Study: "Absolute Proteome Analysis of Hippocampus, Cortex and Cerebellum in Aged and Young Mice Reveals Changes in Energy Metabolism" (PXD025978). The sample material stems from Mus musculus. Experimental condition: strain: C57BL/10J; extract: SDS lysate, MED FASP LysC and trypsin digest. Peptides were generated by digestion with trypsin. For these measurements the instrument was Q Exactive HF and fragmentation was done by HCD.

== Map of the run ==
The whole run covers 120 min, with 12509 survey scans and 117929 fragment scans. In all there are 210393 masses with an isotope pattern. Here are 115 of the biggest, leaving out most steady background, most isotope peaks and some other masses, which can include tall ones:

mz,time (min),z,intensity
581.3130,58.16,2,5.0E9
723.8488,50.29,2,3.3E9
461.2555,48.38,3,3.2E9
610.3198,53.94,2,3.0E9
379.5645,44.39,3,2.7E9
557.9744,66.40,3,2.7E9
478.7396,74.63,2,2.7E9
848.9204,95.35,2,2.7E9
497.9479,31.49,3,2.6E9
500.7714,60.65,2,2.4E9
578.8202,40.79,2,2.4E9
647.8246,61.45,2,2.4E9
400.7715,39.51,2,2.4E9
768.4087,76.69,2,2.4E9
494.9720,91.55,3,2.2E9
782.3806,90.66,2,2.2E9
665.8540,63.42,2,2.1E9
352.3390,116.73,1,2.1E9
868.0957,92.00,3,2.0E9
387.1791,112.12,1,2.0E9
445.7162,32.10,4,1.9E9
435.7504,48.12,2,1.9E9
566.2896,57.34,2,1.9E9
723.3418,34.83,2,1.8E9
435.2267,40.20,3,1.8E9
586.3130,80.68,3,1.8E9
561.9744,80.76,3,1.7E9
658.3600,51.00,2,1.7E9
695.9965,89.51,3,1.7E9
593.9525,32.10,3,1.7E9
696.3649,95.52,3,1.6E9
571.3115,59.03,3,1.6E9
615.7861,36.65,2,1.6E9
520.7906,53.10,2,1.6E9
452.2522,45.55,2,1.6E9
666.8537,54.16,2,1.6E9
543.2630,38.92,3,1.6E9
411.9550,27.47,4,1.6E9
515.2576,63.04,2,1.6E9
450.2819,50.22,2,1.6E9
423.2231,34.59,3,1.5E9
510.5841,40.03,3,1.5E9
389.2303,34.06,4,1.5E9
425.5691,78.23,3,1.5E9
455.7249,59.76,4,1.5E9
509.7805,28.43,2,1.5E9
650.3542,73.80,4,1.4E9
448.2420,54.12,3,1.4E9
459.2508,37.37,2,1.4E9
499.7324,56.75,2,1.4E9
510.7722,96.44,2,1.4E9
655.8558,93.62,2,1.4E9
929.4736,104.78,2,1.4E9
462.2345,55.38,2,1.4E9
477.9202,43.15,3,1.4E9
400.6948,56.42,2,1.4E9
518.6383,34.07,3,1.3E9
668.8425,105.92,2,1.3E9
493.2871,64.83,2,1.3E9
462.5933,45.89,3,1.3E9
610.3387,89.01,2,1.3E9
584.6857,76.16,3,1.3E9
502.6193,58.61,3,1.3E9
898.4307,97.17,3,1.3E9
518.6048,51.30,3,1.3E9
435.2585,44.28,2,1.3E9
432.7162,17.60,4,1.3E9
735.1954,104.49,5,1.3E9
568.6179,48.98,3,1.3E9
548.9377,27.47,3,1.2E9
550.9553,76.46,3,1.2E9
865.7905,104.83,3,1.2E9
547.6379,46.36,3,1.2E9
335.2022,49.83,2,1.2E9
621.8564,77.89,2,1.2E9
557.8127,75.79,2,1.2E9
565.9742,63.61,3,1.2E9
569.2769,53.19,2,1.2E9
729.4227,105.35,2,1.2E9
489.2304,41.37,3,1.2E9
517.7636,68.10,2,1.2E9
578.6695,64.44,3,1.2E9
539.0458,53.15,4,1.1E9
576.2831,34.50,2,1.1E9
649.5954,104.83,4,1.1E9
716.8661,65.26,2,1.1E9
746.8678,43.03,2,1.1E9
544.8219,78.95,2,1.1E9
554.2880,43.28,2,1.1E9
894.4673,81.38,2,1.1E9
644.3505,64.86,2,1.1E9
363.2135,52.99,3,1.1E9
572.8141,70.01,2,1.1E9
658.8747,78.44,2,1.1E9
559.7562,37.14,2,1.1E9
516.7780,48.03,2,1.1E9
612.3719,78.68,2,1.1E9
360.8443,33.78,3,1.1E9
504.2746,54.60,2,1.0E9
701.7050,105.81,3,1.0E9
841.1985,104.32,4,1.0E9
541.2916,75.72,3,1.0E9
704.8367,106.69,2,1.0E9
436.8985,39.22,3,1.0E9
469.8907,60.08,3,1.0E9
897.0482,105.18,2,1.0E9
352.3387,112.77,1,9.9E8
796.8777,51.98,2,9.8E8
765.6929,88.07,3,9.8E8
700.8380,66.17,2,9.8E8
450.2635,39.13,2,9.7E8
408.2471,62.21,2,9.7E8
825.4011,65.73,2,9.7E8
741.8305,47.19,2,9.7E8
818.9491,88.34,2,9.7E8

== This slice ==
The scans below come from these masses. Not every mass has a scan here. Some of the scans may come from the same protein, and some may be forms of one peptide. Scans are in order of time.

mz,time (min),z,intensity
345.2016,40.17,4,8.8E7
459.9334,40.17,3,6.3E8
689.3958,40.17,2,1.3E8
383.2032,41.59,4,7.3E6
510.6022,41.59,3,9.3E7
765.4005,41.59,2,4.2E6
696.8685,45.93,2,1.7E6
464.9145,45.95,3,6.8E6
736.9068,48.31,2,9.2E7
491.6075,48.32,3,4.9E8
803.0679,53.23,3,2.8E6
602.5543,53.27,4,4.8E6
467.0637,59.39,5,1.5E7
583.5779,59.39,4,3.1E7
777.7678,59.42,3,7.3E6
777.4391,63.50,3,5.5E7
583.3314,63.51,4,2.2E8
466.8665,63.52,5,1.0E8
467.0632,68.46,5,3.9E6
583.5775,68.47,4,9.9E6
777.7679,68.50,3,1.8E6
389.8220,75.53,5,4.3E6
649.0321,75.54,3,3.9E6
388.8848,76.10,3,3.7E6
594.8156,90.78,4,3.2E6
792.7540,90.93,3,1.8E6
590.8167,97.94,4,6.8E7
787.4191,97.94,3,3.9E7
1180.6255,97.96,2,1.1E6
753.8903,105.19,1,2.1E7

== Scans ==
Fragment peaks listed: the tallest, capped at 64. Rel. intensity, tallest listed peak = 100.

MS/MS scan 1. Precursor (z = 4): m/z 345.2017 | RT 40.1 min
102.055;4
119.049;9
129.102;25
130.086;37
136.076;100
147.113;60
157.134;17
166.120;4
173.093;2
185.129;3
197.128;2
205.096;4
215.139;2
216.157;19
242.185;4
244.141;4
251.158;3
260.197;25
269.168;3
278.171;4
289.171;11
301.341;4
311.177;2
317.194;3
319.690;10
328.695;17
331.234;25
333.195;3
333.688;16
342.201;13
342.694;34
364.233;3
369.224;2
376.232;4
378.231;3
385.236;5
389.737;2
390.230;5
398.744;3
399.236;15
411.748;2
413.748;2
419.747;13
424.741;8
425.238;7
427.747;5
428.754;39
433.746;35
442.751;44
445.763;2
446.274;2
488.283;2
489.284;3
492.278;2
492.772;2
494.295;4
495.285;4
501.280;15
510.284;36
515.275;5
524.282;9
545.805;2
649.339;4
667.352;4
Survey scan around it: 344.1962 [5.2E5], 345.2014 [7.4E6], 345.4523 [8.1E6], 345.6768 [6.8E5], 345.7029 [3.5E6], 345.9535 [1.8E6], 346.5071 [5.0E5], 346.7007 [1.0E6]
Best match: ELRREISYAIK - 99%
Protein: Dynamin-1 (Dnm1, P39053) (or a close relative)
Peak annotations: 102.055 is a1, 129.102 is y1-H2O, 130.086 is y1-NH3, 136.076 is immonium Y, 147.113 is y1, 157.134 is int(AI-CO), 166.120 is y3^2+, 185.129 is int(AI), 215.139 is a2, 242.185 is y2-H2O, 260.197 is y2, 269.168 is b4-H2O^2+, 278.171 is b4^2+, 331.234 is y3, 333.688 is b5-H2O^2+, 342.694 is b5^2+, 390.230 is b6-H2O^2+, 399.236 is b3, 433.746 is b7-H2O^2+, 442.751 is b7^2+, 494.295 is y4, 515.275 is b8-H2O^2+, 524.282 is b8^2+, 667.352 is b5-NH3

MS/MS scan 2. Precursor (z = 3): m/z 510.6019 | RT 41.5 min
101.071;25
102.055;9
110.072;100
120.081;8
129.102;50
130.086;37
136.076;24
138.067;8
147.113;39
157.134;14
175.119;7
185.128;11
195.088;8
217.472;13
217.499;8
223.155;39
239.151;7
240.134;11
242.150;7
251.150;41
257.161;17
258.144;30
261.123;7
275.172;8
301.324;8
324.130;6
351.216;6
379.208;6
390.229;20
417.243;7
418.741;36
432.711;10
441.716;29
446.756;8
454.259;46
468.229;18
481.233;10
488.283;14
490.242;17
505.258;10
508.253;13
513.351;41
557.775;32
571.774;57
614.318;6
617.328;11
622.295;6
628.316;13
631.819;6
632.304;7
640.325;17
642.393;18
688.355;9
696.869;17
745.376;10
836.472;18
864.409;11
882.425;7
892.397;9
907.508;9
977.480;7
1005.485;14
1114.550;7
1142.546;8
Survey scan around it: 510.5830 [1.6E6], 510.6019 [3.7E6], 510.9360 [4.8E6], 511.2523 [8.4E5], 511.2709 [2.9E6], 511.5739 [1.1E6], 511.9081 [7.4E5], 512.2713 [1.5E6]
Best match: HLADRMGTPYLQK - 99%
Protein: Dynamin-1 (Dnm1, P39053)
Peak annotations: 101.071 is immonium Q, 110.072 is immonium H, 129.102 is y1-H2O, 130.086 is y1-NH3, 136.076 is immonium Y, 147.113 is y1, 157.134 is int(LA-CO), 185.128 is int(LA), 223.155 is a2, 242.150 is int(LQ), 251.150 is b2, 257.161 is y2-H2O, 258.144 is y2-NH3, 261.123 is int(PY), 275.172 is y2, 432.711 is b8-H2O^2+, 441.716 is b8^2+, 481.233 is b9-H2O^2+, 490.242 is b9^2+, 571.774 is b10^2+, 628.316 is b11^2+, 631.819 is y11-NH3^2+, 640.325 is y11^2+, 688.355 is y12-NH3^2+, 696.869 is y12^2+, 864.409 is b8-H2O, 882.425 is b8, 1114.550 is a10, 1142.546 is b10

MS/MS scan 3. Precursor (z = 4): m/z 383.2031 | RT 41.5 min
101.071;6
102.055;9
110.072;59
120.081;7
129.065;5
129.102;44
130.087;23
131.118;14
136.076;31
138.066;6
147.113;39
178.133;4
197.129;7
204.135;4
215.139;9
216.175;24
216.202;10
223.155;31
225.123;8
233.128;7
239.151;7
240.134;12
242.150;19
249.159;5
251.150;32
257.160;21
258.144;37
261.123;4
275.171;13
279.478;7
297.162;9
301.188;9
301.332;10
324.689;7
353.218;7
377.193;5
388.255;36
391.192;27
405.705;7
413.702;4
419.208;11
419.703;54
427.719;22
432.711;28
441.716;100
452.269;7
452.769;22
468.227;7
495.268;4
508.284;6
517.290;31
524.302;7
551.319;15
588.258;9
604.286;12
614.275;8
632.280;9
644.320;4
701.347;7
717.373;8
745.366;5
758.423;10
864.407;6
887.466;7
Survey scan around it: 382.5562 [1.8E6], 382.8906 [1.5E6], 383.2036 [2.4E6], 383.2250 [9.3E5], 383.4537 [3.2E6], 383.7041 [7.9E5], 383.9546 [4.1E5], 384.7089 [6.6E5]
Same neutral mass as scan 2, at another charge and at about the same time. Shared peaks include scan 2's b2, b8^2+, y1 and y2.
Best match: HLADRMGTPYLQK - 99%
Protein: Dynamin-1 (Dnm1, P39053)
Peak annotations: 101.071 is immonium Q, 110.072 is immonium H, 129.102 is y1-H2O, 130.087 is y1-NH3, 136.076 is immonium Y, 147.113 is y1, 223.155 is a2, 233.128 is int(PY-CO), 242.150 is int(LQ), 251.150 is b2, 257.160 is y2-H2O, 258.144 is y2-NH3, 261.123 is int(PY), 275.171 is y2, 297.162 is b5^2+, 324.689 is y5^2+, 388.255 is y3, 391.192 is b7^2+, 432.711 is b8-H2O^2+, 441.716 is b8^2+, 551.319 is y4, 864.407 is b8-H2O

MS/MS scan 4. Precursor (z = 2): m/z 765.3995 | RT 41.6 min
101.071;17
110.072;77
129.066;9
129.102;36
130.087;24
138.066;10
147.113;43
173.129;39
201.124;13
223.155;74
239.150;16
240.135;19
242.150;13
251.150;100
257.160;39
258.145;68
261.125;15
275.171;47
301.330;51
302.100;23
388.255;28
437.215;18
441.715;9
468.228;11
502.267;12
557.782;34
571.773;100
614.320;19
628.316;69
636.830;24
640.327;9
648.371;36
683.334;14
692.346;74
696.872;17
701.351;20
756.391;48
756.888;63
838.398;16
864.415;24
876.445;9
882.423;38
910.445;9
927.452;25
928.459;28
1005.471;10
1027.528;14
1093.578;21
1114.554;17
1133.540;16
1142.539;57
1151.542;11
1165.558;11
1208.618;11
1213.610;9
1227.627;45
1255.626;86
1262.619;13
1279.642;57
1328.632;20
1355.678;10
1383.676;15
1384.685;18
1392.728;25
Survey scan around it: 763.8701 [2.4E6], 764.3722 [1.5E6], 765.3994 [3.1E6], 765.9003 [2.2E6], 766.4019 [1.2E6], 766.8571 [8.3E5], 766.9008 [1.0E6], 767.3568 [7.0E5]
The same neutral mass as scan 2, in a different charge state and at about the same time. Recurring here: that scan's b8^2+, b10, b10^2+, b11^2+, y1, y2, y11^2+ and y12^2+.
Best match: HLADRMGTPYLQK - 99%
Protein: Dynamin-1 (Dnm1, P39053)
Peak annotations: 101.071 is immonium Q, 110.072 is immonium H, 129.102 is y1-H2O, 130.087 is y1-NH3, 147.113 is y1, 223.155 is a2, 242.150 is int(LQ), 251.150 is b2, 257.160 is y2-H2O, 258.145 is y2-NH3, 261.125 is int(PY), 275.171 is y2, 388.255 is y3, 437.215 is b4, 441.715 is b8^2+, 502.267 is int(PYLQ), 571.773 is b10^2+, 628.316 is b11^2+, 640.327 is y11^2+, 648.371 is y5, 683.334 is b12-H2O^2+, 692.346 is b12^2+, 696.872 is y12^2+, 756.391 is prec-H2O^2+, 756.888 is prec-NH3^2+, 864.415 is b8-H2O, 882.423 is b8, 1093.578 is y9, 1142.539 is b10, 1208.618 is y10, 1227.627 is a11, 1255.626 is b11, 1262.619 is y11-NH3, 1279.642 is y11, 1383.676 is b12, 1384.685 is b12 isotope, 1392.728 is y12

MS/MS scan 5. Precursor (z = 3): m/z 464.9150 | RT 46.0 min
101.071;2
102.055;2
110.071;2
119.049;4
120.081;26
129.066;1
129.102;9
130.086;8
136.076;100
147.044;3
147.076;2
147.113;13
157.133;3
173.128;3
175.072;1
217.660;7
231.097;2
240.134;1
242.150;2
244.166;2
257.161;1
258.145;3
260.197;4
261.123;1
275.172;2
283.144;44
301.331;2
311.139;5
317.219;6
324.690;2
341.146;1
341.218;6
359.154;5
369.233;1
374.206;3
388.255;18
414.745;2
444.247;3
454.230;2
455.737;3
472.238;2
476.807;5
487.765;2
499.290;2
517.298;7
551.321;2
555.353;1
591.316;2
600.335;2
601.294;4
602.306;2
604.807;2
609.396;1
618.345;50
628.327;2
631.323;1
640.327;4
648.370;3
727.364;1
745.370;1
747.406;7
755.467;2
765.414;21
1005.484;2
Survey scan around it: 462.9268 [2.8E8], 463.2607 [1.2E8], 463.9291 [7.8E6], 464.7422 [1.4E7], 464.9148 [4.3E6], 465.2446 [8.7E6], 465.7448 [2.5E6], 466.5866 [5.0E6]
Against scan 3, the neutral mass is about 137.06 Da lighter. Recurring here: that scan's y1, y2, y3, y4 and y5^2+.
Best match: LADRMGTPYLQK - 99%
Protein: Dynamin-1 (Dnm1, P39053)
Peak annotations: 101.071 is immonium Q, 129.102 is y1-H2O, 130.086 is y1-NH3, 136.076 is immonium Y, 147.113 is y1, 157.133 is a2, 257.161 is y2-H2O, 258.145 is y2-NH3, 275.172 is y2, 324.690 is y5^2+, 374.206 is int(PYL), 388.255 is y3, 551.321 is y4, 604.807 is y10^2+, 631.323 is y11-H2O^2+, 640.327 is y11^2+, 648.370 is y5, 727.364 is b7-H2O, 745.370 is b7, 1005.484 is b9

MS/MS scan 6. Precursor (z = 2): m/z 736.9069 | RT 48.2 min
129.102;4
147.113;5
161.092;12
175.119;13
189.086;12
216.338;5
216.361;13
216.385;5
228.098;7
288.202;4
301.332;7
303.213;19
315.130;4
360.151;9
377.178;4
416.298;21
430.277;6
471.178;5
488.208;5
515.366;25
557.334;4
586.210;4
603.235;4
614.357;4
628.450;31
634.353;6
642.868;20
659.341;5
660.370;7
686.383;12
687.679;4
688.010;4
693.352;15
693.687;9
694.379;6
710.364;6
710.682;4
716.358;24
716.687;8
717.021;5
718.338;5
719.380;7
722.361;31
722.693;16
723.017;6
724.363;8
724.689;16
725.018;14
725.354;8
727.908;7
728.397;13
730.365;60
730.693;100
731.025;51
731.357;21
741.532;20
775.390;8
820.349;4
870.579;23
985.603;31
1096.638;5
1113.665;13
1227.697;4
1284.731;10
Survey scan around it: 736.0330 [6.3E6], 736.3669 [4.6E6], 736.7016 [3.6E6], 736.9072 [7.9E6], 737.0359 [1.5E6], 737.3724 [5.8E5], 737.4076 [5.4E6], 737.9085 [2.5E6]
Best match: TSGNQDEILVIRK - 99%
Protein: Dynamin-1 (Dnm1, P39053)
Peak annotations: 129.102 is y1-H2O, 147.113 is y1, 161.092 is a2, 189.086 is b2, 228.098 is b3-H2O, 303.213 is y2, 360.151 is b4, 416.298 is y3, 471.178 is b5-NH3, 488.208 is b5, 515.366 is y4, 557.334 is y9^2+, 586.210 is b6-NH3, 603.235 is b6, 614.357 is y10^2+, 628.450 is y5, 634.353 is y11-NH3^2+, 642.868 is y11^2+, 686.383 is y12^2+, 727.908 is prec-H2O^2+, 728.397 is prec-NH3^2+, 741.532 is y6, 870.579 is y7, 985.603 is y8, 1096.638 is y9-NH3, 1113.665 is y9, 1227.697 is y10, 1284.731 is y11

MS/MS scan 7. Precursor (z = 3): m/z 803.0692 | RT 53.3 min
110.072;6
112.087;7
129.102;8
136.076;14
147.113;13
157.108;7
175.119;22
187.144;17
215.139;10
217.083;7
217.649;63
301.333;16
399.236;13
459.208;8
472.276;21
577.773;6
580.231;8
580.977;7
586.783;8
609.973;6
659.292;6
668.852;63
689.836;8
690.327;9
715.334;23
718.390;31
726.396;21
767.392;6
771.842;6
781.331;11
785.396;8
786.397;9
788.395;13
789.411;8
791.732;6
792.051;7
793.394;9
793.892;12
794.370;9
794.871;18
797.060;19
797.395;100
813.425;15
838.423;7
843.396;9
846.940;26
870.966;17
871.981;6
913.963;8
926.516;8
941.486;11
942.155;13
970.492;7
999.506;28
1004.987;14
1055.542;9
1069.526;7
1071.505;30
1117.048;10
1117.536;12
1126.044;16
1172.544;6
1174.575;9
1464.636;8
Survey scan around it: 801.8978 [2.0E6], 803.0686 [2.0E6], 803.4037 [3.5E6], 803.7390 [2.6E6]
Best match: RIEGSGDQIDTYELSGGARINR - 90%
Protein: Dynamin-1 (Dnm1, P39053)
Peak annotations: 112.087 is immonium R-NH3, 136.076 is immonium Y, 157.108 is y1-H2O, 175.119 is y1, 217.083 is int(DT), 399.236 is b3, 472.276 is y9^2+, 577.773 is b11-H2O^2+, 586.783 is b11^2+, 668.852 is y12^2+, 715.334 is b7, 726.396 is y7-NH3, 797.060 is prec-H2O^3+, 797.395 is prec-NH3^3+, 813.425 is y8-NH3, 838.423 is y15-NH3^2+, 843.396 is b8, 846.940 is y15^2+, 926.516 is y9-NH3, 1004.987 is y19^2+, 1071.505 is b10, 1117.048 is b21^2+, 1117.536 is y21-NH3^2+, 1126.044 is y21^2+, 1172.544 is b11

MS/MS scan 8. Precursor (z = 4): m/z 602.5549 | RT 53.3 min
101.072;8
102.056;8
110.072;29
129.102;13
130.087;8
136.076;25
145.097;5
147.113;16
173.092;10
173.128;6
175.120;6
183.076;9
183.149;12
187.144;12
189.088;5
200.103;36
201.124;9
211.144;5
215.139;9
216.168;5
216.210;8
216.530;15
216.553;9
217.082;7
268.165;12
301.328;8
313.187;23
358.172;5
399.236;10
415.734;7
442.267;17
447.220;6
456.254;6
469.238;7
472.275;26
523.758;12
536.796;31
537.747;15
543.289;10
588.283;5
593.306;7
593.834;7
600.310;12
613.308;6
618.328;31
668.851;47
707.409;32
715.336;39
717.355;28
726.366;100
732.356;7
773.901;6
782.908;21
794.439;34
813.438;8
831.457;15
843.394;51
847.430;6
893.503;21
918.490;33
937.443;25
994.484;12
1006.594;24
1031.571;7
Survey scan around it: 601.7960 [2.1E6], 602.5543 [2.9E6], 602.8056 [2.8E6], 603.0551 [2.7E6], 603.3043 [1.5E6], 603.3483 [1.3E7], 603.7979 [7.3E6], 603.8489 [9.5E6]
Same neutral mass as scan 7, in a different charge state and at about the same time. Shared peaks include scan 7's b3, b7, b8, y1, y9^2+ and y12^2+.
Best match: RIEGSGDQIDTYELSGGARINR - 99%
Protein: Dynamin-1 (Dnm1, P39053)
Peak annotations: 101.072 is immonium Q, 102.056 is immonium E, 136.076 is immonium Y, 173.128 is int(LS-CO), 175.120 is y1, 189.088 is int(DT-CO), 201.124 is int(LS), 217.082 is int(DT), 358.172 is b7^2+, 399.236 is b3, 415.734 is y8^2+, 456.254 is b4, 472.275 is y9^2+, 536.796 is y10^2+, 543.289 is b5, 600.310 is b6, 618.328 is y11^2+, 668.851 is y12^2+, 715.336 is b7, 717.355 is y13-H2O^2+, 726.366 is y13^2+, 773.901 is y14-H2O^2+, 782.908 is y14^2+, 813.438 is y8-NH3, 843.394 is b8, 994.484 is b19-H2O^2+
Probable co-eluting peptide: AQLVSPPAPPTK/2 at m/z 603.35, with 147.113 is y1, 200.103 is b2, 313.187 is b3, 442.267 is y4, 707.409 is y7, 794.439 is y8, 893.503 is y9, 1006.594 is y10

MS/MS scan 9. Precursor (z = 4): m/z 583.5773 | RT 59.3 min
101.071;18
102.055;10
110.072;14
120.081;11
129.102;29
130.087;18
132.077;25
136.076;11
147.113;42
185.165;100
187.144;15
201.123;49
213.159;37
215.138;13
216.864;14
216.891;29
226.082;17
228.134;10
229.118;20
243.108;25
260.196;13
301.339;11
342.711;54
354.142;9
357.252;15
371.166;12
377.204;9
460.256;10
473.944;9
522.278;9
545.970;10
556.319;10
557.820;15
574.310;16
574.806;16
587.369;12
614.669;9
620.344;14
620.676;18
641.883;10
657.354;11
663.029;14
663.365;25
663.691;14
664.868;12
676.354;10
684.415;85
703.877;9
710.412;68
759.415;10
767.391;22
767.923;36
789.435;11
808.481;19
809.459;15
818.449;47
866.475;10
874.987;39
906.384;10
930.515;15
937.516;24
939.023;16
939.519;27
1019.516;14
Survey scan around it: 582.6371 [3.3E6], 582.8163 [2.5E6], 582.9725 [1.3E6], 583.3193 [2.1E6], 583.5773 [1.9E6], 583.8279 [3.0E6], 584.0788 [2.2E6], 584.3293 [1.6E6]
Best match: VLNQQLTN(deam)HIRDTLPGLRNK - 98%
Protein: Dynamin-1 (Dnm1, P39053)
Peak annotations: 101.071 is immonium Q, 110.072 is immonium H, 129.102 is y1-H2O, 130.087 is y1-NH3, 147.113 is y1, 185.165 is a2, 187.144 is int(LT-CO), 213.159 is b2, 215.138 is int(LT), 228.134 is int(LN), 243.108 is int(NQ), 342.711 is y6^2+, 354.142 is int(TN(deam)H), 371.166 is int(NQQ), 473.944 is y12^3+, 522.278 is int(N(deam)HIR), 545.970 is y14^3+, 641.883 is y11^2+, 684.415 is y6, 710.412 is y12^2+, 759.415 is y13-NH3^2+, 767.923 is y13^2+, 818.449 is y14^2+, 866.475 is y15-NH3^2+, 874.987 is y15^2+, 930.515 is y16-NH3^2+, 939.023 is y16^2+, 939.519 is y16^2+ isotope

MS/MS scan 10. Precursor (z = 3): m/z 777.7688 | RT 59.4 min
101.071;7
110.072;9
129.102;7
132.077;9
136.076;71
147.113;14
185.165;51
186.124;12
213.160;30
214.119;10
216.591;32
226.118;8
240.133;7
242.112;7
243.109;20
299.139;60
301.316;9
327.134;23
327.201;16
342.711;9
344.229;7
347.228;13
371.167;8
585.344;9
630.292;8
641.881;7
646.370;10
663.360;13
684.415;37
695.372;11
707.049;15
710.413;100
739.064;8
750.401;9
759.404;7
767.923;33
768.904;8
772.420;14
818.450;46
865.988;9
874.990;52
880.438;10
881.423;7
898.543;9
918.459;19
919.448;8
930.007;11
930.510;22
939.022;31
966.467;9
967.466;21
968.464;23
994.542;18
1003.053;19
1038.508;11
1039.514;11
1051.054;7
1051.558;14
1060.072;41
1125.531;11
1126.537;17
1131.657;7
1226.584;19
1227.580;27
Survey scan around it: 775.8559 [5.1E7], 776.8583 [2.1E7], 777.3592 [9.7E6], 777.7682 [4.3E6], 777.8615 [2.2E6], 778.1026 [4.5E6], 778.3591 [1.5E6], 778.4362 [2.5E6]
Same neutral mass as scan 9, at another charge and at about the same time. Recurring here: scan 9's y6, y6^2+, y11^2+, y12^2+, y13^2+, y14^2+, y15^2+ and y16^2+.
Best match: VLNQQLTN(deam)HIRDTLPGLRNK - 99%
Protein: Dynamin-1 (Dnm1, P39053)
Peak annotations: 101.071 is immonium Q, 110.072 is immonium H, 129.102 is y1-H2O, 147.113 is y1, 185.165 is a2, 213.160 is b2, 243.109 is int(NQ), 327.201 is b3, 342.711 is y6^2+, 371.167 is int(NQQ), 585.344 is y10^2+, 641.881 is y11^2+, 684.415 is y6, 707.049 is y18^3+, 710.413 is y12^2+, 767.923 is y13^2+, 818.450 is y14^2+, 865.988 is y15-H2O^2+, 874.990 is y15^2+, 898.543 is y8, 930.007 is y16-H2O^2+, 930.510 is y16-NH3^2+, 939.022 is y16^2+, 994.542 is y17-NH3^2+, 1003.053 is y17^2+, 1051.558 is y18-NH3^2+, 1060.072 is y18^2+

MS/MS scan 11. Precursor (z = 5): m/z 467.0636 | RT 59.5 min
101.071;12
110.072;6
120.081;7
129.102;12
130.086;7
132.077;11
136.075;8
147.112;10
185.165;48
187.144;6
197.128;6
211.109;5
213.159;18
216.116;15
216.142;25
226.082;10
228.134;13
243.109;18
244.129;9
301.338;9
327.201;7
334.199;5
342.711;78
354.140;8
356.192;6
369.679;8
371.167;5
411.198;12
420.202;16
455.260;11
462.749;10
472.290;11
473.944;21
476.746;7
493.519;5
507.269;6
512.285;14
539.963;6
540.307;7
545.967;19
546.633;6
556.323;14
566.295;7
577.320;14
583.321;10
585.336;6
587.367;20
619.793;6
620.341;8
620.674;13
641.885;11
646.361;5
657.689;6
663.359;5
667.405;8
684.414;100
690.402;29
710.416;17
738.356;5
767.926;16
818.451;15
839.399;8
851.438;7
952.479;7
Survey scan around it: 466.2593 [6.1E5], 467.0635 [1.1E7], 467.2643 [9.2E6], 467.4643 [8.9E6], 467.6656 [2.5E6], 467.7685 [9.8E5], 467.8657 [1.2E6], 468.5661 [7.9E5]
The same neutral mass as scan 9, at another charge and at about the same time. The peaks in common include scan 9's y6, y6^2+, y11^2+, y12^2+, y12^3+, y13^2+, y14^2+ and y14^3+.
Best match: VLNQQLTN(deam)HIRDTLPGLRNK - 98%
Protein: Dynamin-1 (Dnm1, P39053)
Peak annotations: 101.071 is immonium Q, 110.072 is immonium H, 129.102 is y1-H2O, 130.086 is y1-NH3, 147.112 is y1, 185.165 is a2, 213.159 is b2, 228.134 is int(LN), 243.109 is int(NQ), 244.129 is y2-NH3, 327.201 is b3, 334.199 is y6-NH3^2+, 342.711 is y6^2+, 354.140 is int(TN(deam)H), 356.192 is int(LNQ), 371.167 is int(NQQ), 455.260 is b4, 473.944 is y12^3+, 512.285 is y13^3+, 545.967 is y14^3+, 566.295 is b5-NH3, 583.321 is b5, 585.336 is y10^2+, 587.367 is y5, 641.885 is y11^2+, 684.414 is y6, 710.416 is y12^2+, 767.926 is y13^2+, 818.451 is y14^2+

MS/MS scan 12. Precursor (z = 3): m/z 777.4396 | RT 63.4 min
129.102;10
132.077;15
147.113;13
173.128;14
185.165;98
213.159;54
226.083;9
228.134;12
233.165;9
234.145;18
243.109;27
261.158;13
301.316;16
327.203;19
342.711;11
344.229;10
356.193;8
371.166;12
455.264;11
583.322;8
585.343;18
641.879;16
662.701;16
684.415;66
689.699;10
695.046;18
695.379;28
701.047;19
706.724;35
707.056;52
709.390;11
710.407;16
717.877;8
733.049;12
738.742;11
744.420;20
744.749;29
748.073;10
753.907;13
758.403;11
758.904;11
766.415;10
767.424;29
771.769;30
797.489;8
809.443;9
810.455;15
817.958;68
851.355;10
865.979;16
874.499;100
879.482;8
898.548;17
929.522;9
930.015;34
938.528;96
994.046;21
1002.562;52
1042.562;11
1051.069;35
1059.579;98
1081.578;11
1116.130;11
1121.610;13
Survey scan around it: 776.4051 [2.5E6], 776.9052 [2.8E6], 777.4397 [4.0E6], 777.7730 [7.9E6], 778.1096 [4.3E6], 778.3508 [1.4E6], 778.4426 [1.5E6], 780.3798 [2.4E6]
Relative to scan 9, the neutral mass is about 0.98 Da lighter. Shared peaks include that scan's b2, y1, y6, y6^2+, y11^2+ and y12^2+. Shifted by that mass, divided by the ion's charge: that scan's y14^2+ to 817.958, y15^2+ to 874.499, y16^2+ to 938.528.
Best match: VLNQQLTNHIRDTLPGLRNK - 99%
Protein: Dynamin-1 (Dnm1, P39053)
Peak annotations: 129.102 is y1-H2O, 147.113 is y1, 185.165 is a2, 213.159 is b2, 228.134 is int(LN), 243.109 is int(NQ), 261.158 is y2, 327.203 is b3, 342.711 is y6^2+, 356.193 is int(LNQ), 371.166 is int(NQQ), 455.264 is b4, 583.322 is b5, 585.343 is y10^2+, 641.879 is y11^2+, 684.415 is y6, 706.724 is y18^3+, 707.056 is y18^3+ isotope, 710.407 is y12^2+, 744.420 is y19^3+, 744.749 is y19^3+ isotope, 758.403 is b13-H2O^2+, 758.904 is b13-NH3^2+, 771.769 is prec-NH3^3+, 797.489 is y7, 809.443 is y14-NH3^2+, 817.958 is y14^2+, 865.979 is y15-NH3^2+, 874.499 is y15^2+, 898.548 is y8, 929.522 is y16-H2O^2+, 930.015 is y16-NH3^2+, 938.528 is y16^2+, 994.046 is y17-NH3^2+, 1002.562 is y17^2+, 1051.069 is y18-NH3^2+, 1059.579 is y18^2+, 1116.130 is y19^2+

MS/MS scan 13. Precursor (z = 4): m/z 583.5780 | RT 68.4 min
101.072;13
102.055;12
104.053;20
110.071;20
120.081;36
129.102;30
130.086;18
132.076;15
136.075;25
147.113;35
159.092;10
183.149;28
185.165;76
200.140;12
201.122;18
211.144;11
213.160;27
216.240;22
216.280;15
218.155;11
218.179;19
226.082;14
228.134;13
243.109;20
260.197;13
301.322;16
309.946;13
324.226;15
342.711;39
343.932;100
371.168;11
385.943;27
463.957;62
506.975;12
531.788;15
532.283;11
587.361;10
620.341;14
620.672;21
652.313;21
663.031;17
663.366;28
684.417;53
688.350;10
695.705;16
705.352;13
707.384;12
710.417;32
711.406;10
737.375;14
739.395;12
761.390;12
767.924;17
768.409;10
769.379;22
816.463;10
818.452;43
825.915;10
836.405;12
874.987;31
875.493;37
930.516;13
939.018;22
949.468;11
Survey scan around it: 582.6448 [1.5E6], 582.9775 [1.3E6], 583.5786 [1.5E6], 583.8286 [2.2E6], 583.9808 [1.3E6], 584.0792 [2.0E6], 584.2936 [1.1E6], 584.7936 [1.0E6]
The same neutral mass as scan 11, at another charge, but 9 min later. Shared peaks include scan 11's b2, y1, y5, y6, y6^2+, y12^2+, y13^2+ and y14^2+.
Best match: VLNQQLTN(deam)HIRDTLPGLRNK - 90%
Protein: Dynamin-1 (Dnm1, P39053)
Peak annotations: 101.072 is immonium Q, 110.071 is immonium H, 129.102 is y1-H2O, 130.086 is y1-NH3, 147.113 is y1, 185.165 is a2, 213.160 is b2, 342.711 is y6^2+, 371.168 is int(NQQ), 587.361 is y5, 684.417 is y6, 710.417 is y12^2+, 767.924 is y13^2+, 818.452 is y14^2+, 874.987 is y15^2+, 875.493 is y15^2+ isotope, 930.516 is y16-NH3^2+, 939.018 is y16^2+

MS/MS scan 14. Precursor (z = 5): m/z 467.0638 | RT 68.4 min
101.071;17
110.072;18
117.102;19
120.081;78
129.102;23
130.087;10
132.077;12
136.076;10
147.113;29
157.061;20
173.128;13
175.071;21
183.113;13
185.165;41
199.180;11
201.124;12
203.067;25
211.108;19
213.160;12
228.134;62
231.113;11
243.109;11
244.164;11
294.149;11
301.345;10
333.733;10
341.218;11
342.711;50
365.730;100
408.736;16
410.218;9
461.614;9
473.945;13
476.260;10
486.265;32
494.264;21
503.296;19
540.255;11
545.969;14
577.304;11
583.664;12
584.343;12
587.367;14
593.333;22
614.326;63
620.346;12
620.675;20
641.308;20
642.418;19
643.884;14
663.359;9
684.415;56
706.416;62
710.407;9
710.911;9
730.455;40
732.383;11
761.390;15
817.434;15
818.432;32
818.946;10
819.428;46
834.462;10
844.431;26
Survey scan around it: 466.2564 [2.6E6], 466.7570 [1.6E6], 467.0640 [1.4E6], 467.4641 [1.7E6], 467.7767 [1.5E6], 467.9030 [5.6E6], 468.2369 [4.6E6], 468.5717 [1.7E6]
Best match: VLNQQLTN(deam)HIRDTLPGLRNK - 20% or VLN(deam)QQLTNHIRDTLPGLRNK - 15%
Positional isomers that this scan does not fully resolve.
Protein: Dynamin-1 (Dnm1, P39053), if the peptide is right
Peak annotations (best match): 101.071 is immonium Q, 110.072 is immonium H, 129.102 is y1-H2O, 130.087 is y1-NH3, 147.113 is y1, 185.165 is a2, 213.160 is b2, 342.711 is y6^2+, 473.945 is y12^3+, 545.969 is y14^3+, 583.664 is y15^3+, 587.367 is y5, 684.415 is y6, 710.407 is y12^2+, 710.911 is y12^2+ isotope

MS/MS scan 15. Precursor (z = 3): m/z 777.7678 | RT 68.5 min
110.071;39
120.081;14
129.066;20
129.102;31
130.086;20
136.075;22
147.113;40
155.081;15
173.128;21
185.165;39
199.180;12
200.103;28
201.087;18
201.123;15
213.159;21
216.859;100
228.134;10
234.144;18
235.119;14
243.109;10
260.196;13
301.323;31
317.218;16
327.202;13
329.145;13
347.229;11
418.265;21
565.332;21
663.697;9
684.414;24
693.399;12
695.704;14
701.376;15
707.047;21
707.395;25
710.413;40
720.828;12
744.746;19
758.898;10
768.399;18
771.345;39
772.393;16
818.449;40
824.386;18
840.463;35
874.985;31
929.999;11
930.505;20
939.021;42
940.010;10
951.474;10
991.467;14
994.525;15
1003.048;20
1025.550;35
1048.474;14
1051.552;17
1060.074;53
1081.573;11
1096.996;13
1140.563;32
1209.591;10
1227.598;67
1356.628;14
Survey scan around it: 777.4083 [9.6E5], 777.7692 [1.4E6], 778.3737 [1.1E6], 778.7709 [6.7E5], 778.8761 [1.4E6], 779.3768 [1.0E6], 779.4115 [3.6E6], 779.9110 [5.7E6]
The same neutral mass as scan 11, in a different charge state, but 9 min later. Recurring here: scan 11's b2, b3, y1, y6, y12^2+ and y14^2+.
Best match: VLNQQLTN(deam)HIRDTLPGLRNK - 85%
Protein: Dynamin-1 (Dnm1, P39053)
Peak annotations: 110.071 is immonium H, 129.102 is y1-H2O, 130.086 is y1-NH3, 147.113 is y1, 185.165 is a2, 213.159 is b2, 327.202 is b3, 684.414 is y6, 707.047 is y18^3+, 710.413 is y12^2+, 744.746 is y19^3+, 758.898 is b13-H2O^2+, 818.449 is y14^2+, 874.985 is y15^2+, 930.505 is y16-NH3^2+, 939.021 is y16^2+, 1003.048 is y17^2+, 1051.552 is y18-NH3^2+, 1060.074 is y18^2+

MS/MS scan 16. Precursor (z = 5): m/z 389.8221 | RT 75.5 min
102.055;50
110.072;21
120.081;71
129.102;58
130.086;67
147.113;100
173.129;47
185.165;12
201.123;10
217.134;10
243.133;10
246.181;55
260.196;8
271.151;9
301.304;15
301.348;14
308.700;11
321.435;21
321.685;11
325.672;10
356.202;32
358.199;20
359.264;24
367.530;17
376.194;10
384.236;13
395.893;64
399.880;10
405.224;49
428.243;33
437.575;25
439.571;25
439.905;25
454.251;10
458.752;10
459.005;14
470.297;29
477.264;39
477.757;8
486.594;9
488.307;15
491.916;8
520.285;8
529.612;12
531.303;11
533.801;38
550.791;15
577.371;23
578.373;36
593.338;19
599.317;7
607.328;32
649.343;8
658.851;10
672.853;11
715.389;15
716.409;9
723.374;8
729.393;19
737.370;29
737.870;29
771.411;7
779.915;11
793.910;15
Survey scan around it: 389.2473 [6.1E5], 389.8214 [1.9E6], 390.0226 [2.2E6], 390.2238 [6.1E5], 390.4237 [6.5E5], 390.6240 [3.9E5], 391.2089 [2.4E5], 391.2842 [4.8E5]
Best match: INRIFHERFPFELVK - 50% or INRIFHERFPFEIVK - 50%
I/L variants: identical fragment masses.
Protein: Dynamin-1 (Dnm1, P39053) (or a close relative)
Peak annotations (best match): 102.055 is immonium E, 110.072 is immonium H, 120.081 is immonium F, 129.102 is y1-H2O, 130.086 is y1-NH3, 147.113 is y1, 243.133 is int(EL), 246.181 is y2, 271.151 is int(NR), 356.202 is b8^3+, 359.264 is y3, 384.236 is b3, 405.224 is b9^3+, 437.575 is b10^3+, 470.297 is y4-H2O, 486.594 is b11^3+, 488.307 is y4, 529.612 is b12^3+, 531.303 is int(NRIF), 533.801 is b8^2+, 607.328 is b9^2+, 729.393 is b11^2+, 793.910 is b12^2+

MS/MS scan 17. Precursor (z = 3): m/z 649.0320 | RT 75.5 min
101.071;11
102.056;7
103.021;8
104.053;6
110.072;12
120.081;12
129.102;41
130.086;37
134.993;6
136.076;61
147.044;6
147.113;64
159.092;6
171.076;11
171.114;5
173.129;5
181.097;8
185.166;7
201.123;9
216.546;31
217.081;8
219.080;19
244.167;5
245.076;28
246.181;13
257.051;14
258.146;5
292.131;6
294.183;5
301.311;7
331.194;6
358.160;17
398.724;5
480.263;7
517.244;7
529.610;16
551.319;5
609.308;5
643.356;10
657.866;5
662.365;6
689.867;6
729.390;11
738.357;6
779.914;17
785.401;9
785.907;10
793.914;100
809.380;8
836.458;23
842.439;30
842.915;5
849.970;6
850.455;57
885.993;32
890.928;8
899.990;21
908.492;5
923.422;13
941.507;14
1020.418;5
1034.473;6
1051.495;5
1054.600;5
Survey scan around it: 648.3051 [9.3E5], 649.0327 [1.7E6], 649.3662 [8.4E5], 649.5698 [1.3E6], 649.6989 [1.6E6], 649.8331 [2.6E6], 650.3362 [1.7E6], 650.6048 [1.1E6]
Best match: INRIFHERFPFELVK - 45% or INRIFHERFPFEIVK - 45%
I/L variants: identical fragment masses.
Protein: Dynamin-1 (Dnm1, P39053) (or a close relative)
Peak annotations (best match): 102.056 is immonium E, 110.072 is immonium H, 120.081 is immonium F, 129.102 is y1-H2O, 130.086 is y1-NH3, 147.113 is y1, 246.181 is y2, 643.356 is prec-NH3^3+, 729.390 is b11^2+, 785.401 is b12-NH3^2+, 785.907 is b12-NH3^2+ isotope, 793.914 is b12^2+, 850.455 is b13^2+, 899.990 is b14^2+
Probable co-eluting peptide: DELVYQYLQK/2 at m/z 649.84, with 245.076 is b2, 358.160 is b3, 551.319 is y4, 842.439 is y6, 941.507 is y7

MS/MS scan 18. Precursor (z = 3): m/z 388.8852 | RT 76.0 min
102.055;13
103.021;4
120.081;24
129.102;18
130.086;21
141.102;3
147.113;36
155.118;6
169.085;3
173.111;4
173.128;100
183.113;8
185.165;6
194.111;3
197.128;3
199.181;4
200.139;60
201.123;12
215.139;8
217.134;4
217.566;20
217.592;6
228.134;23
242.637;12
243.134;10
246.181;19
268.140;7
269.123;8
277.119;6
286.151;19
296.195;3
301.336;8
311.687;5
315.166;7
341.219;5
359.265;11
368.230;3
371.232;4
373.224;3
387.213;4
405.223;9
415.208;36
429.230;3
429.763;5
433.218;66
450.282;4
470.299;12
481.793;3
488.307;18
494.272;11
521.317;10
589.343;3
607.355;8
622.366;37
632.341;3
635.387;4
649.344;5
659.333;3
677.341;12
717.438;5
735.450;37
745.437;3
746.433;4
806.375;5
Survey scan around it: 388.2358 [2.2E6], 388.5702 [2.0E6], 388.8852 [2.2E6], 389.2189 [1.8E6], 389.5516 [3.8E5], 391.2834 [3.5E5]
Best match: ERFPFELVK - 75% or ERFPFEIVK - 20%
I/L variants: identical fragment masses.
Protein: Dynamin-1 (Dnm1, P39053) (or a close relative)
Peak annotations (best match): 102.055 is a1, 120.081 is immonium F, 129.102 is y1-H2O, 130.086 is y1-NH3, 147.113 is y1, 246.181 is y2, 268.140 is b2-H2O, 269.123 is b2-NH3, 286.151 is b2, 359.265 is y3, 405.223 is a3, 415.208 is b3-H2O, 433.218 is b3, 470.299 is y4-H2O, 488.307 is y4, 649.344 is a5, 659.333 is b5-H2O, 677.341 is b5

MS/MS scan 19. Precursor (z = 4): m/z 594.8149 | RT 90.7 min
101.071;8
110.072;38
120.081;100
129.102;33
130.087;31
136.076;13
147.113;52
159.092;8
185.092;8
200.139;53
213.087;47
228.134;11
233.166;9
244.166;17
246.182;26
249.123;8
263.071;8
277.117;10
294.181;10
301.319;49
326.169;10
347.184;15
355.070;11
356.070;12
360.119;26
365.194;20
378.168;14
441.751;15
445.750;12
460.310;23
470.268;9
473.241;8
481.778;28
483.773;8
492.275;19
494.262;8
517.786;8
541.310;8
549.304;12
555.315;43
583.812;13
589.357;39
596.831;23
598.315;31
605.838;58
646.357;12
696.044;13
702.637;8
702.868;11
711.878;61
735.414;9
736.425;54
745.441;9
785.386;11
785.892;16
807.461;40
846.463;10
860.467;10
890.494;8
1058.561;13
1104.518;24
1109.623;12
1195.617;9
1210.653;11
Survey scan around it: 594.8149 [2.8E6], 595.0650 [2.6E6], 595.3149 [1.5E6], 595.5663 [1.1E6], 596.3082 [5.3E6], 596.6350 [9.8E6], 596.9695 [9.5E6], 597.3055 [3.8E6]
Best match: NIHGIRTGLFTPDM(ox)AFETIVK - 99%
Protein: Dynamin-1 (Dnm1, P39053)
Peak annotations: 110.072 is immonium H, 120.081 is immonium F, 129.102 is y1-H2O, 130.087 is y1-NH3, 147.113 is y1, 185.092 is int(PD-CO), 200.139 is a2, 213.087 is int(PD), 228.134 is b2, 246.182 is y2, 249.123 is int(FT), 263.071 is int(DM(ox)), 277.117 is int(FE), 347.184 is b3-H2O, 365.194 is b3, 378.168 is int(FET), 460.310 is y4, 481.778 is b9^2+, 555.315 is b10^2+, 589.357 is y5, 596.831 is b11-H2O^2+, 605.838 is b11^2+, 702.868 is b13-H2O^2+, 711.878 is b13^2+, 736.425 is y6, 807.461 is y7, 890.494 is y8-CH4SO, 1109.623 is b10

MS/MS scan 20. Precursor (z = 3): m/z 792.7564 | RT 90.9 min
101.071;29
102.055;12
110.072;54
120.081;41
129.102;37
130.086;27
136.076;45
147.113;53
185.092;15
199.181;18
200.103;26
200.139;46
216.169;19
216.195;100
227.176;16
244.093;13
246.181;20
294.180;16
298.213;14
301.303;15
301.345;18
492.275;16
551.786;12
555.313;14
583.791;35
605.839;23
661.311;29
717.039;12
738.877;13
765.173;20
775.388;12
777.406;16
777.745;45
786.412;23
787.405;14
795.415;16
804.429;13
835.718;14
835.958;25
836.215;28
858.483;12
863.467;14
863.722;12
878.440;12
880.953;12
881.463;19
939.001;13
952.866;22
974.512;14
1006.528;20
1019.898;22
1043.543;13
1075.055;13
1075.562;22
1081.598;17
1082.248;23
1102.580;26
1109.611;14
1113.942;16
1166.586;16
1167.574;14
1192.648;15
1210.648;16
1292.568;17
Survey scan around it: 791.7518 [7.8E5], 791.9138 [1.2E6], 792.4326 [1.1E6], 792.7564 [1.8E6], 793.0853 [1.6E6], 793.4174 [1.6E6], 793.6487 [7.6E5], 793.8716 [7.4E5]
The same neutral mass as scan 19, in a different charge state and at about the same time. Shared peaks include scan 19's b10, b10^2+, b11^2+, y1 and y2.
Best match: NIHGIRTGLFTPDM(ox)AFETIVK - 90%
Protein: Dynamin-1 (Dnm1, P39053)
Peak annotations: 102.055 is immonium E, 110.072 is immonium H, 120.081 is immonium F, 129.102 is y1-H2O, 130.086 is y1-NH3, 147.113 is y1, 200.139 is a2, 246.181 is y2, 555.313 is b10^2+, 583.791 is y10^2+, 605.839 is b11^2+, 717.039 is y19^3+, 1006.528 is y18^2+, 1075.055 is y19^2+, 1075.562 is y19^2+ isotope, 1102.580 is y10-CH4SO, 1109.611 is b10, 1166.586 is y10, 1192.648 is b11-H2O

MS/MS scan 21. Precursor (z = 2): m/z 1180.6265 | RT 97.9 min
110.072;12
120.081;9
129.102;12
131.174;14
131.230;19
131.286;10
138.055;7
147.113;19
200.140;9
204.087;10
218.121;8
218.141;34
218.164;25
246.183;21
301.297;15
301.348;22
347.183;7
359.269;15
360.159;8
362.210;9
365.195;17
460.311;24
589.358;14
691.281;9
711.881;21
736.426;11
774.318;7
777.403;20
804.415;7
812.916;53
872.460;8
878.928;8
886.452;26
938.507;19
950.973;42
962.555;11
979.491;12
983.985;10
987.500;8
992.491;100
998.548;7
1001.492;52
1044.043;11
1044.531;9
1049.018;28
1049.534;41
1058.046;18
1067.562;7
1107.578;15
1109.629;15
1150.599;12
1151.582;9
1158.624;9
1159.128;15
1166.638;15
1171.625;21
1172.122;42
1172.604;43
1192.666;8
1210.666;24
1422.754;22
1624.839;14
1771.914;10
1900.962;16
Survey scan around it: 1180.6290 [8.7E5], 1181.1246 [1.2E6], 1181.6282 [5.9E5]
Compared with scan 19, the neutral mass is about 15.99 Da lighter. Recurring here: scan 19's b3, b10, b13^2+, y1, y2, y4, y5 and y6.
Best match: NIHGIRTGLFTPDMAFETIVK - 99%
Protein: Dynamin-1 (Dnm1, P39053)
Peak annotations: 110.072 is immonium H, 120.081 is immonium F, 129.102 is y1-H2O, 147.113 is y1, 200.140 is a2, 246.183 is y2, 347.183 is b3-H2O, 359.269 is y3, 362.210 is int(LFT), 365.195 is b3, 460.311 is y4, 589.358 is y5, 691.281 is int(PDMAFE), 711.881 is b13^2+, 736.426 is y6, 777.403 is b14^2+, 804.415 is b15-NH3^2+, 812.916 is b15^2+, 886.452 is b16^2+, 938.507 is y8, 950.973 is b17^2+, 962.555 is b9, 992.491 is b18-H2O^2+, 998.548 is y18^2+, 1001.492 is b18^2+, 1049.534 is b19-NH3^2+, 1058.046 is b19^2+, 1107.578 is b20^2+, 1109.629 is b10, 1150.599 is y10, 1171.625 is prec-H2O^2+, 1172.122 is prec-NH3^2+, 1192.666 is b11-H2O, 1210.666 is b11, 1422.754 is b13, 1624.839 is b15, 1771.914 is b16, 1900.962 is b17

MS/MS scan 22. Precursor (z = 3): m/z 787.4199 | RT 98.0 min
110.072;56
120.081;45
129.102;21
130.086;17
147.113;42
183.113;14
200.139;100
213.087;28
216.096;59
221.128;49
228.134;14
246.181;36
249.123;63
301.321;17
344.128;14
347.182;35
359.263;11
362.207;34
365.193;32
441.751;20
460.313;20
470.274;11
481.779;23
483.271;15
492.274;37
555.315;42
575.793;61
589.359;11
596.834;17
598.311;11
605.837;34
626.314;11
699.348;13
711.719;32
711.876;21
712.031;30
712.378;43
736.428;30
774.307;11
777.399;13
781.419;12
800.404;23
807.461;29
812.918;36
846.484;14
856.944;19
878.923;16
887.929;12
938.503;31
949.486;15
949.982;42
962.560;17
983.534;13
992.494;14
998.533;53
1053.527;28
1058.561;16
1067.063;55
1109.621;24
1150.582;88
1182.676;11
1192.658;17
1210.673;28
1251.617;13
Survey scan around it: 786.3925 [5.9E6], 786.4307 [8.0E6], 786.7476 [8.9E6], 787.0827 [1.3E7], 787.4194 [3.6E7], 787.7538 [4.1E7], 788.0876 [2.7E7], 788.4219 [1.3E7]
Same neutral mass as scan 21, in a different charge state and at about the same time. Recurring here: that scan's y2, y3, y4, y5, y6, y8, y10 and y18^2+.
Best match: NIHGIRTGLFTPDMAFETIVK - 99%
Protein: Dynamin-1 (Dnm1, P39053)
Peak annotations: 110.072 is immonium H, 120.081 is immonium F, 129.102 is y1-H2O, 130.086 is y1-NH3, 147.113 is y1, 200.139 is a2, 213.087 is int(PD), 221.128 is int(FT-CO), 228.134 is b2, 246.181 is y2, 249.123 is int(FT), 344.128 is int(PDM), 347.182 is b3-H2O, 359.263 is y3, 362.207 is int(LFT), 365.193 is b3, 460.313 is y4, 481.779 is b9^2+, 555.315 is b10^2+, 575.793 is y10^2+, 589.359 is y5, 596.834 is b11-H2O^2+, 605.837 is b11^2+, 626.314 is y11^2+, 711.876 is b13^2+, 736.428 is y6, 777.399 is b14^2+, 781.419 is prec-H2O^3+, 807.461 is y7, 812.918 is b15^2+, 938.503 is y8, 962.560 is b9, 992.494 is b18-H2O^2+, 998.533 is y18^2+, 1053.527 is y9, 1067.063 is y19^2+, 1109.621 is b10, 1150.582 is y10, 1182.676 is a11, 1192.658 is b11-H2O, 1210.673 is b11, 1251.617 is y11

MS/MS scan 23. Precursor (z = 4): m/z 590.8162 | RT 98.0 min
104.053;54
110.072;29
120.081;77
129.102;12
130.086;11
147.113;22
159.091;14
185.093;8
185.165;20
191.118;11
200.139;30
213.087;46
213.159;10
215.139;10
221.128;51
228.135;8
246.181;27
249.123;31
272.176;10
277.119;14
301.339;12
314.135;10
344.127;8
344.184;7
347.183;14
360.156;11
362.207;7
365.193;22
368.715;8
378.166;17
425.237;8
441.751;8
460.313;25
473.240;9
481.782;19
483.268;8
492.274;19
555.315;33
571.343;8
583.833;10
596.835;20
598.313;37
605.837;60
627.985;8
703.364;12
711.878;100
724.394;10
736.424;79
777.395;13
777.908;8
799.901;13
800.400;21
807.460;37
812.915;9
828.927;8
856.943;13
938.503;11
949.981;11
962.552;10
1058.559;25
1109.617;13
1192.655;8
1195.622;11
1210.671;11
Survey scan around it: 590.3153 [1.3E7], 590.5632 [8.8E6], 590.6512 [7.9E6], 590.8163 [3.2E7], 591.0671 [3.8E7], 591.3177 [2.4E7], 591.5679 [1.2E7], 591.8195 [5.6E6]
Same neutral mass as scan 22, at another charge and at about the same time. Shared peaks include scan 22's b14^2+, b15^2+, y1, y2, y4, y6, y7 and y8.
Best match: NIHGIRTGLFTPDMAFETIVK - 99%
Protein: Dynamin-1 (Dnm1, P39053)
Peak annotations: 104.053 is immonium M, 110.072 is immonium H, 120.081 is immonium F, 129.102 is y1-H2O, 130.086 is y1-NH3, 147.113 is y1, 185.093 is int(PD-CO), 185.165 is int(IV-CO), 200.139 is a2, 213.087 is int(PD), 213.159 is int(IV), 215.139 is int(TI), 221.128 is int(FT-CO), 228.135 is b2, 246.181 is y2, 249.123 is int(FT), 277.119 is int(FE), 314.135 is int(TPD), 344.127 is int(PDM), 344.184 is int(ETI), 347.183 is b3-H2O, 360.156 is int(FET-H2O), 362.207 is int(LFT), 365.193 is b3, 368.715 is y6^2+, 378.166 is int(FET), 425.237 is b8^2+, 460.313 is y4, 481.782 is b9^2+, 555.315 is b10^2+, 571.343 is y5-H2O, 596.835 is b11-H2O^2+, 605.837 is b11^2+, 703.364 is b13-NH3^2+, 711.878 is b13^2+, 736.424 is y6, 777.395 is b14^2+, 807.460 is y7, 812.915 is b15^2+, 938.503 is y8, 962.552 is b9, 1109.617 is b10, 1192.655 is b11-H2O, 1210.671 is b11

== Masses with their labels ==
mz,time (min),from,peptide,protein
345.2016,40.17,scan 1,ELRREISYAIK,Dnm1 (or a close relative)
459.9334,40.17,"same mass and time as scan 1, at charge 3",ELRREISYAIK,Dnm1 (or a close relative)
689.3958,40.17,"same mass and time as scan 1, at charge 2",ELRREISYAIK,Dnm1 (or a close relative)
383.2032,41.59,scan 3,HLADRMGTPYLQK,Dnm1
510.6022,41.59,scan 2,HLADRMGTPYLQK,Dnm1
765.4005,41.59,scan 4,HLADRMGTPYLQK,Dnm1
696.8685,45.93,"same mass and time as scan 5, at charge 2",LADRMGTPYLQK,Dnm1
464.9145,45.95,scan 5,LADRMGTPYLQK,Dnm1
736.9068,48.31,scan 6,TSGNQDEILVIRK,Dnm1
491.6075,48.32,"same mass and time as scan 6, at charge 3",TSGNQDEILVIRK,Dnm1
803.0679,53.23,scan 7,RIEGSGDQIDTYELSGGARINR,Dnm1
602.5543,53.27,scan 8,RIEGSGDQIDTYELSGGARINR,Dnm1
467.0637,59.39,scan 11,VLNQQLTN(deam)HIRDTLPGLRNK,Dnm1
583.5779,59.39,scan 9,VLNQQLTN(deam)HIRDTLPGLRNK,Dnm1
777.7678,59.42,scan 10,VLNQQLTN(deam)HIRDTLPGLRNK,Dnm1
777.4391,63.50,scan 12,VLNQQLTNHIRDTLPGLRNK,Dnm1
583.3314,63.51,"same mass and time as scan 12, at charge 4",VLNQQLTNHIRDTLPGLRNK,Dnm1
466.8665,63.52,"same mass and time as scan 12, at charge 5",VLNQQLTNHIRDTLPGLRNK,Dnm1
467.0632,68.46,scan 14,VLNQQLTN(deam)HIRDTLPGLRNK (only a guess),"Dnm1, if the peptide is right"
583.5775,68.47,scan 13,VLNQQLTN(deam)HIRDTLPGLRNK,Dnm1
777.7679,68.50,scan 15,VLNQQLTN(deam)HIRDTLPGLRNK,Dnm1
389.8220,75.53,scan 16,INRIFHERFPFELVK (I or L uncertain),Dnm1 (or a close relative)
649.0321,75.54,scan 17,INRIFHERFPFELVK (I or L uncertain),Dnm1 (or a close relative)
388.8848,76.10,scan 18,ERFPFELVK (I or L uncertain),Dnm1 (or a close relative)
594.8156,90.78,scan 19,NIHGIRTGLFTPDM(ox)AFETIVK,Dnm1
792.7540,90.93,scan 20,NIHGIRTGLFTPDM(ox)AFETIVK,Dnm1
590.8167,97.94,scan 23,NIHGIRTGLFTPDMAFETIVK,Dnm1
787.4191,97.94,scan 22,NIHGIRTGLFTPDMAFETIVK,Dnm1
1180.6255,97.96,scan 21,NIHGIRTGLFTPDMAFETIVK,Dnm1
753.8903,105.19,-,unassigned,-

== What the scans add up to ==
- Scans 1, 2, 3, 4, 5, 6, 7, 8, 9, 10, 11, 12, 13, 15, 16, 17, 18, 19, 20, 21, 22 and 23: 9 peptides of Dynamin-1 (Dnm1, P39053). These scans cover residues 267-299, 343-376, 383-414 and 511-523 of its 867 residues. 3 of the peptides could also come from a close relative. Scan 14 may belong here too.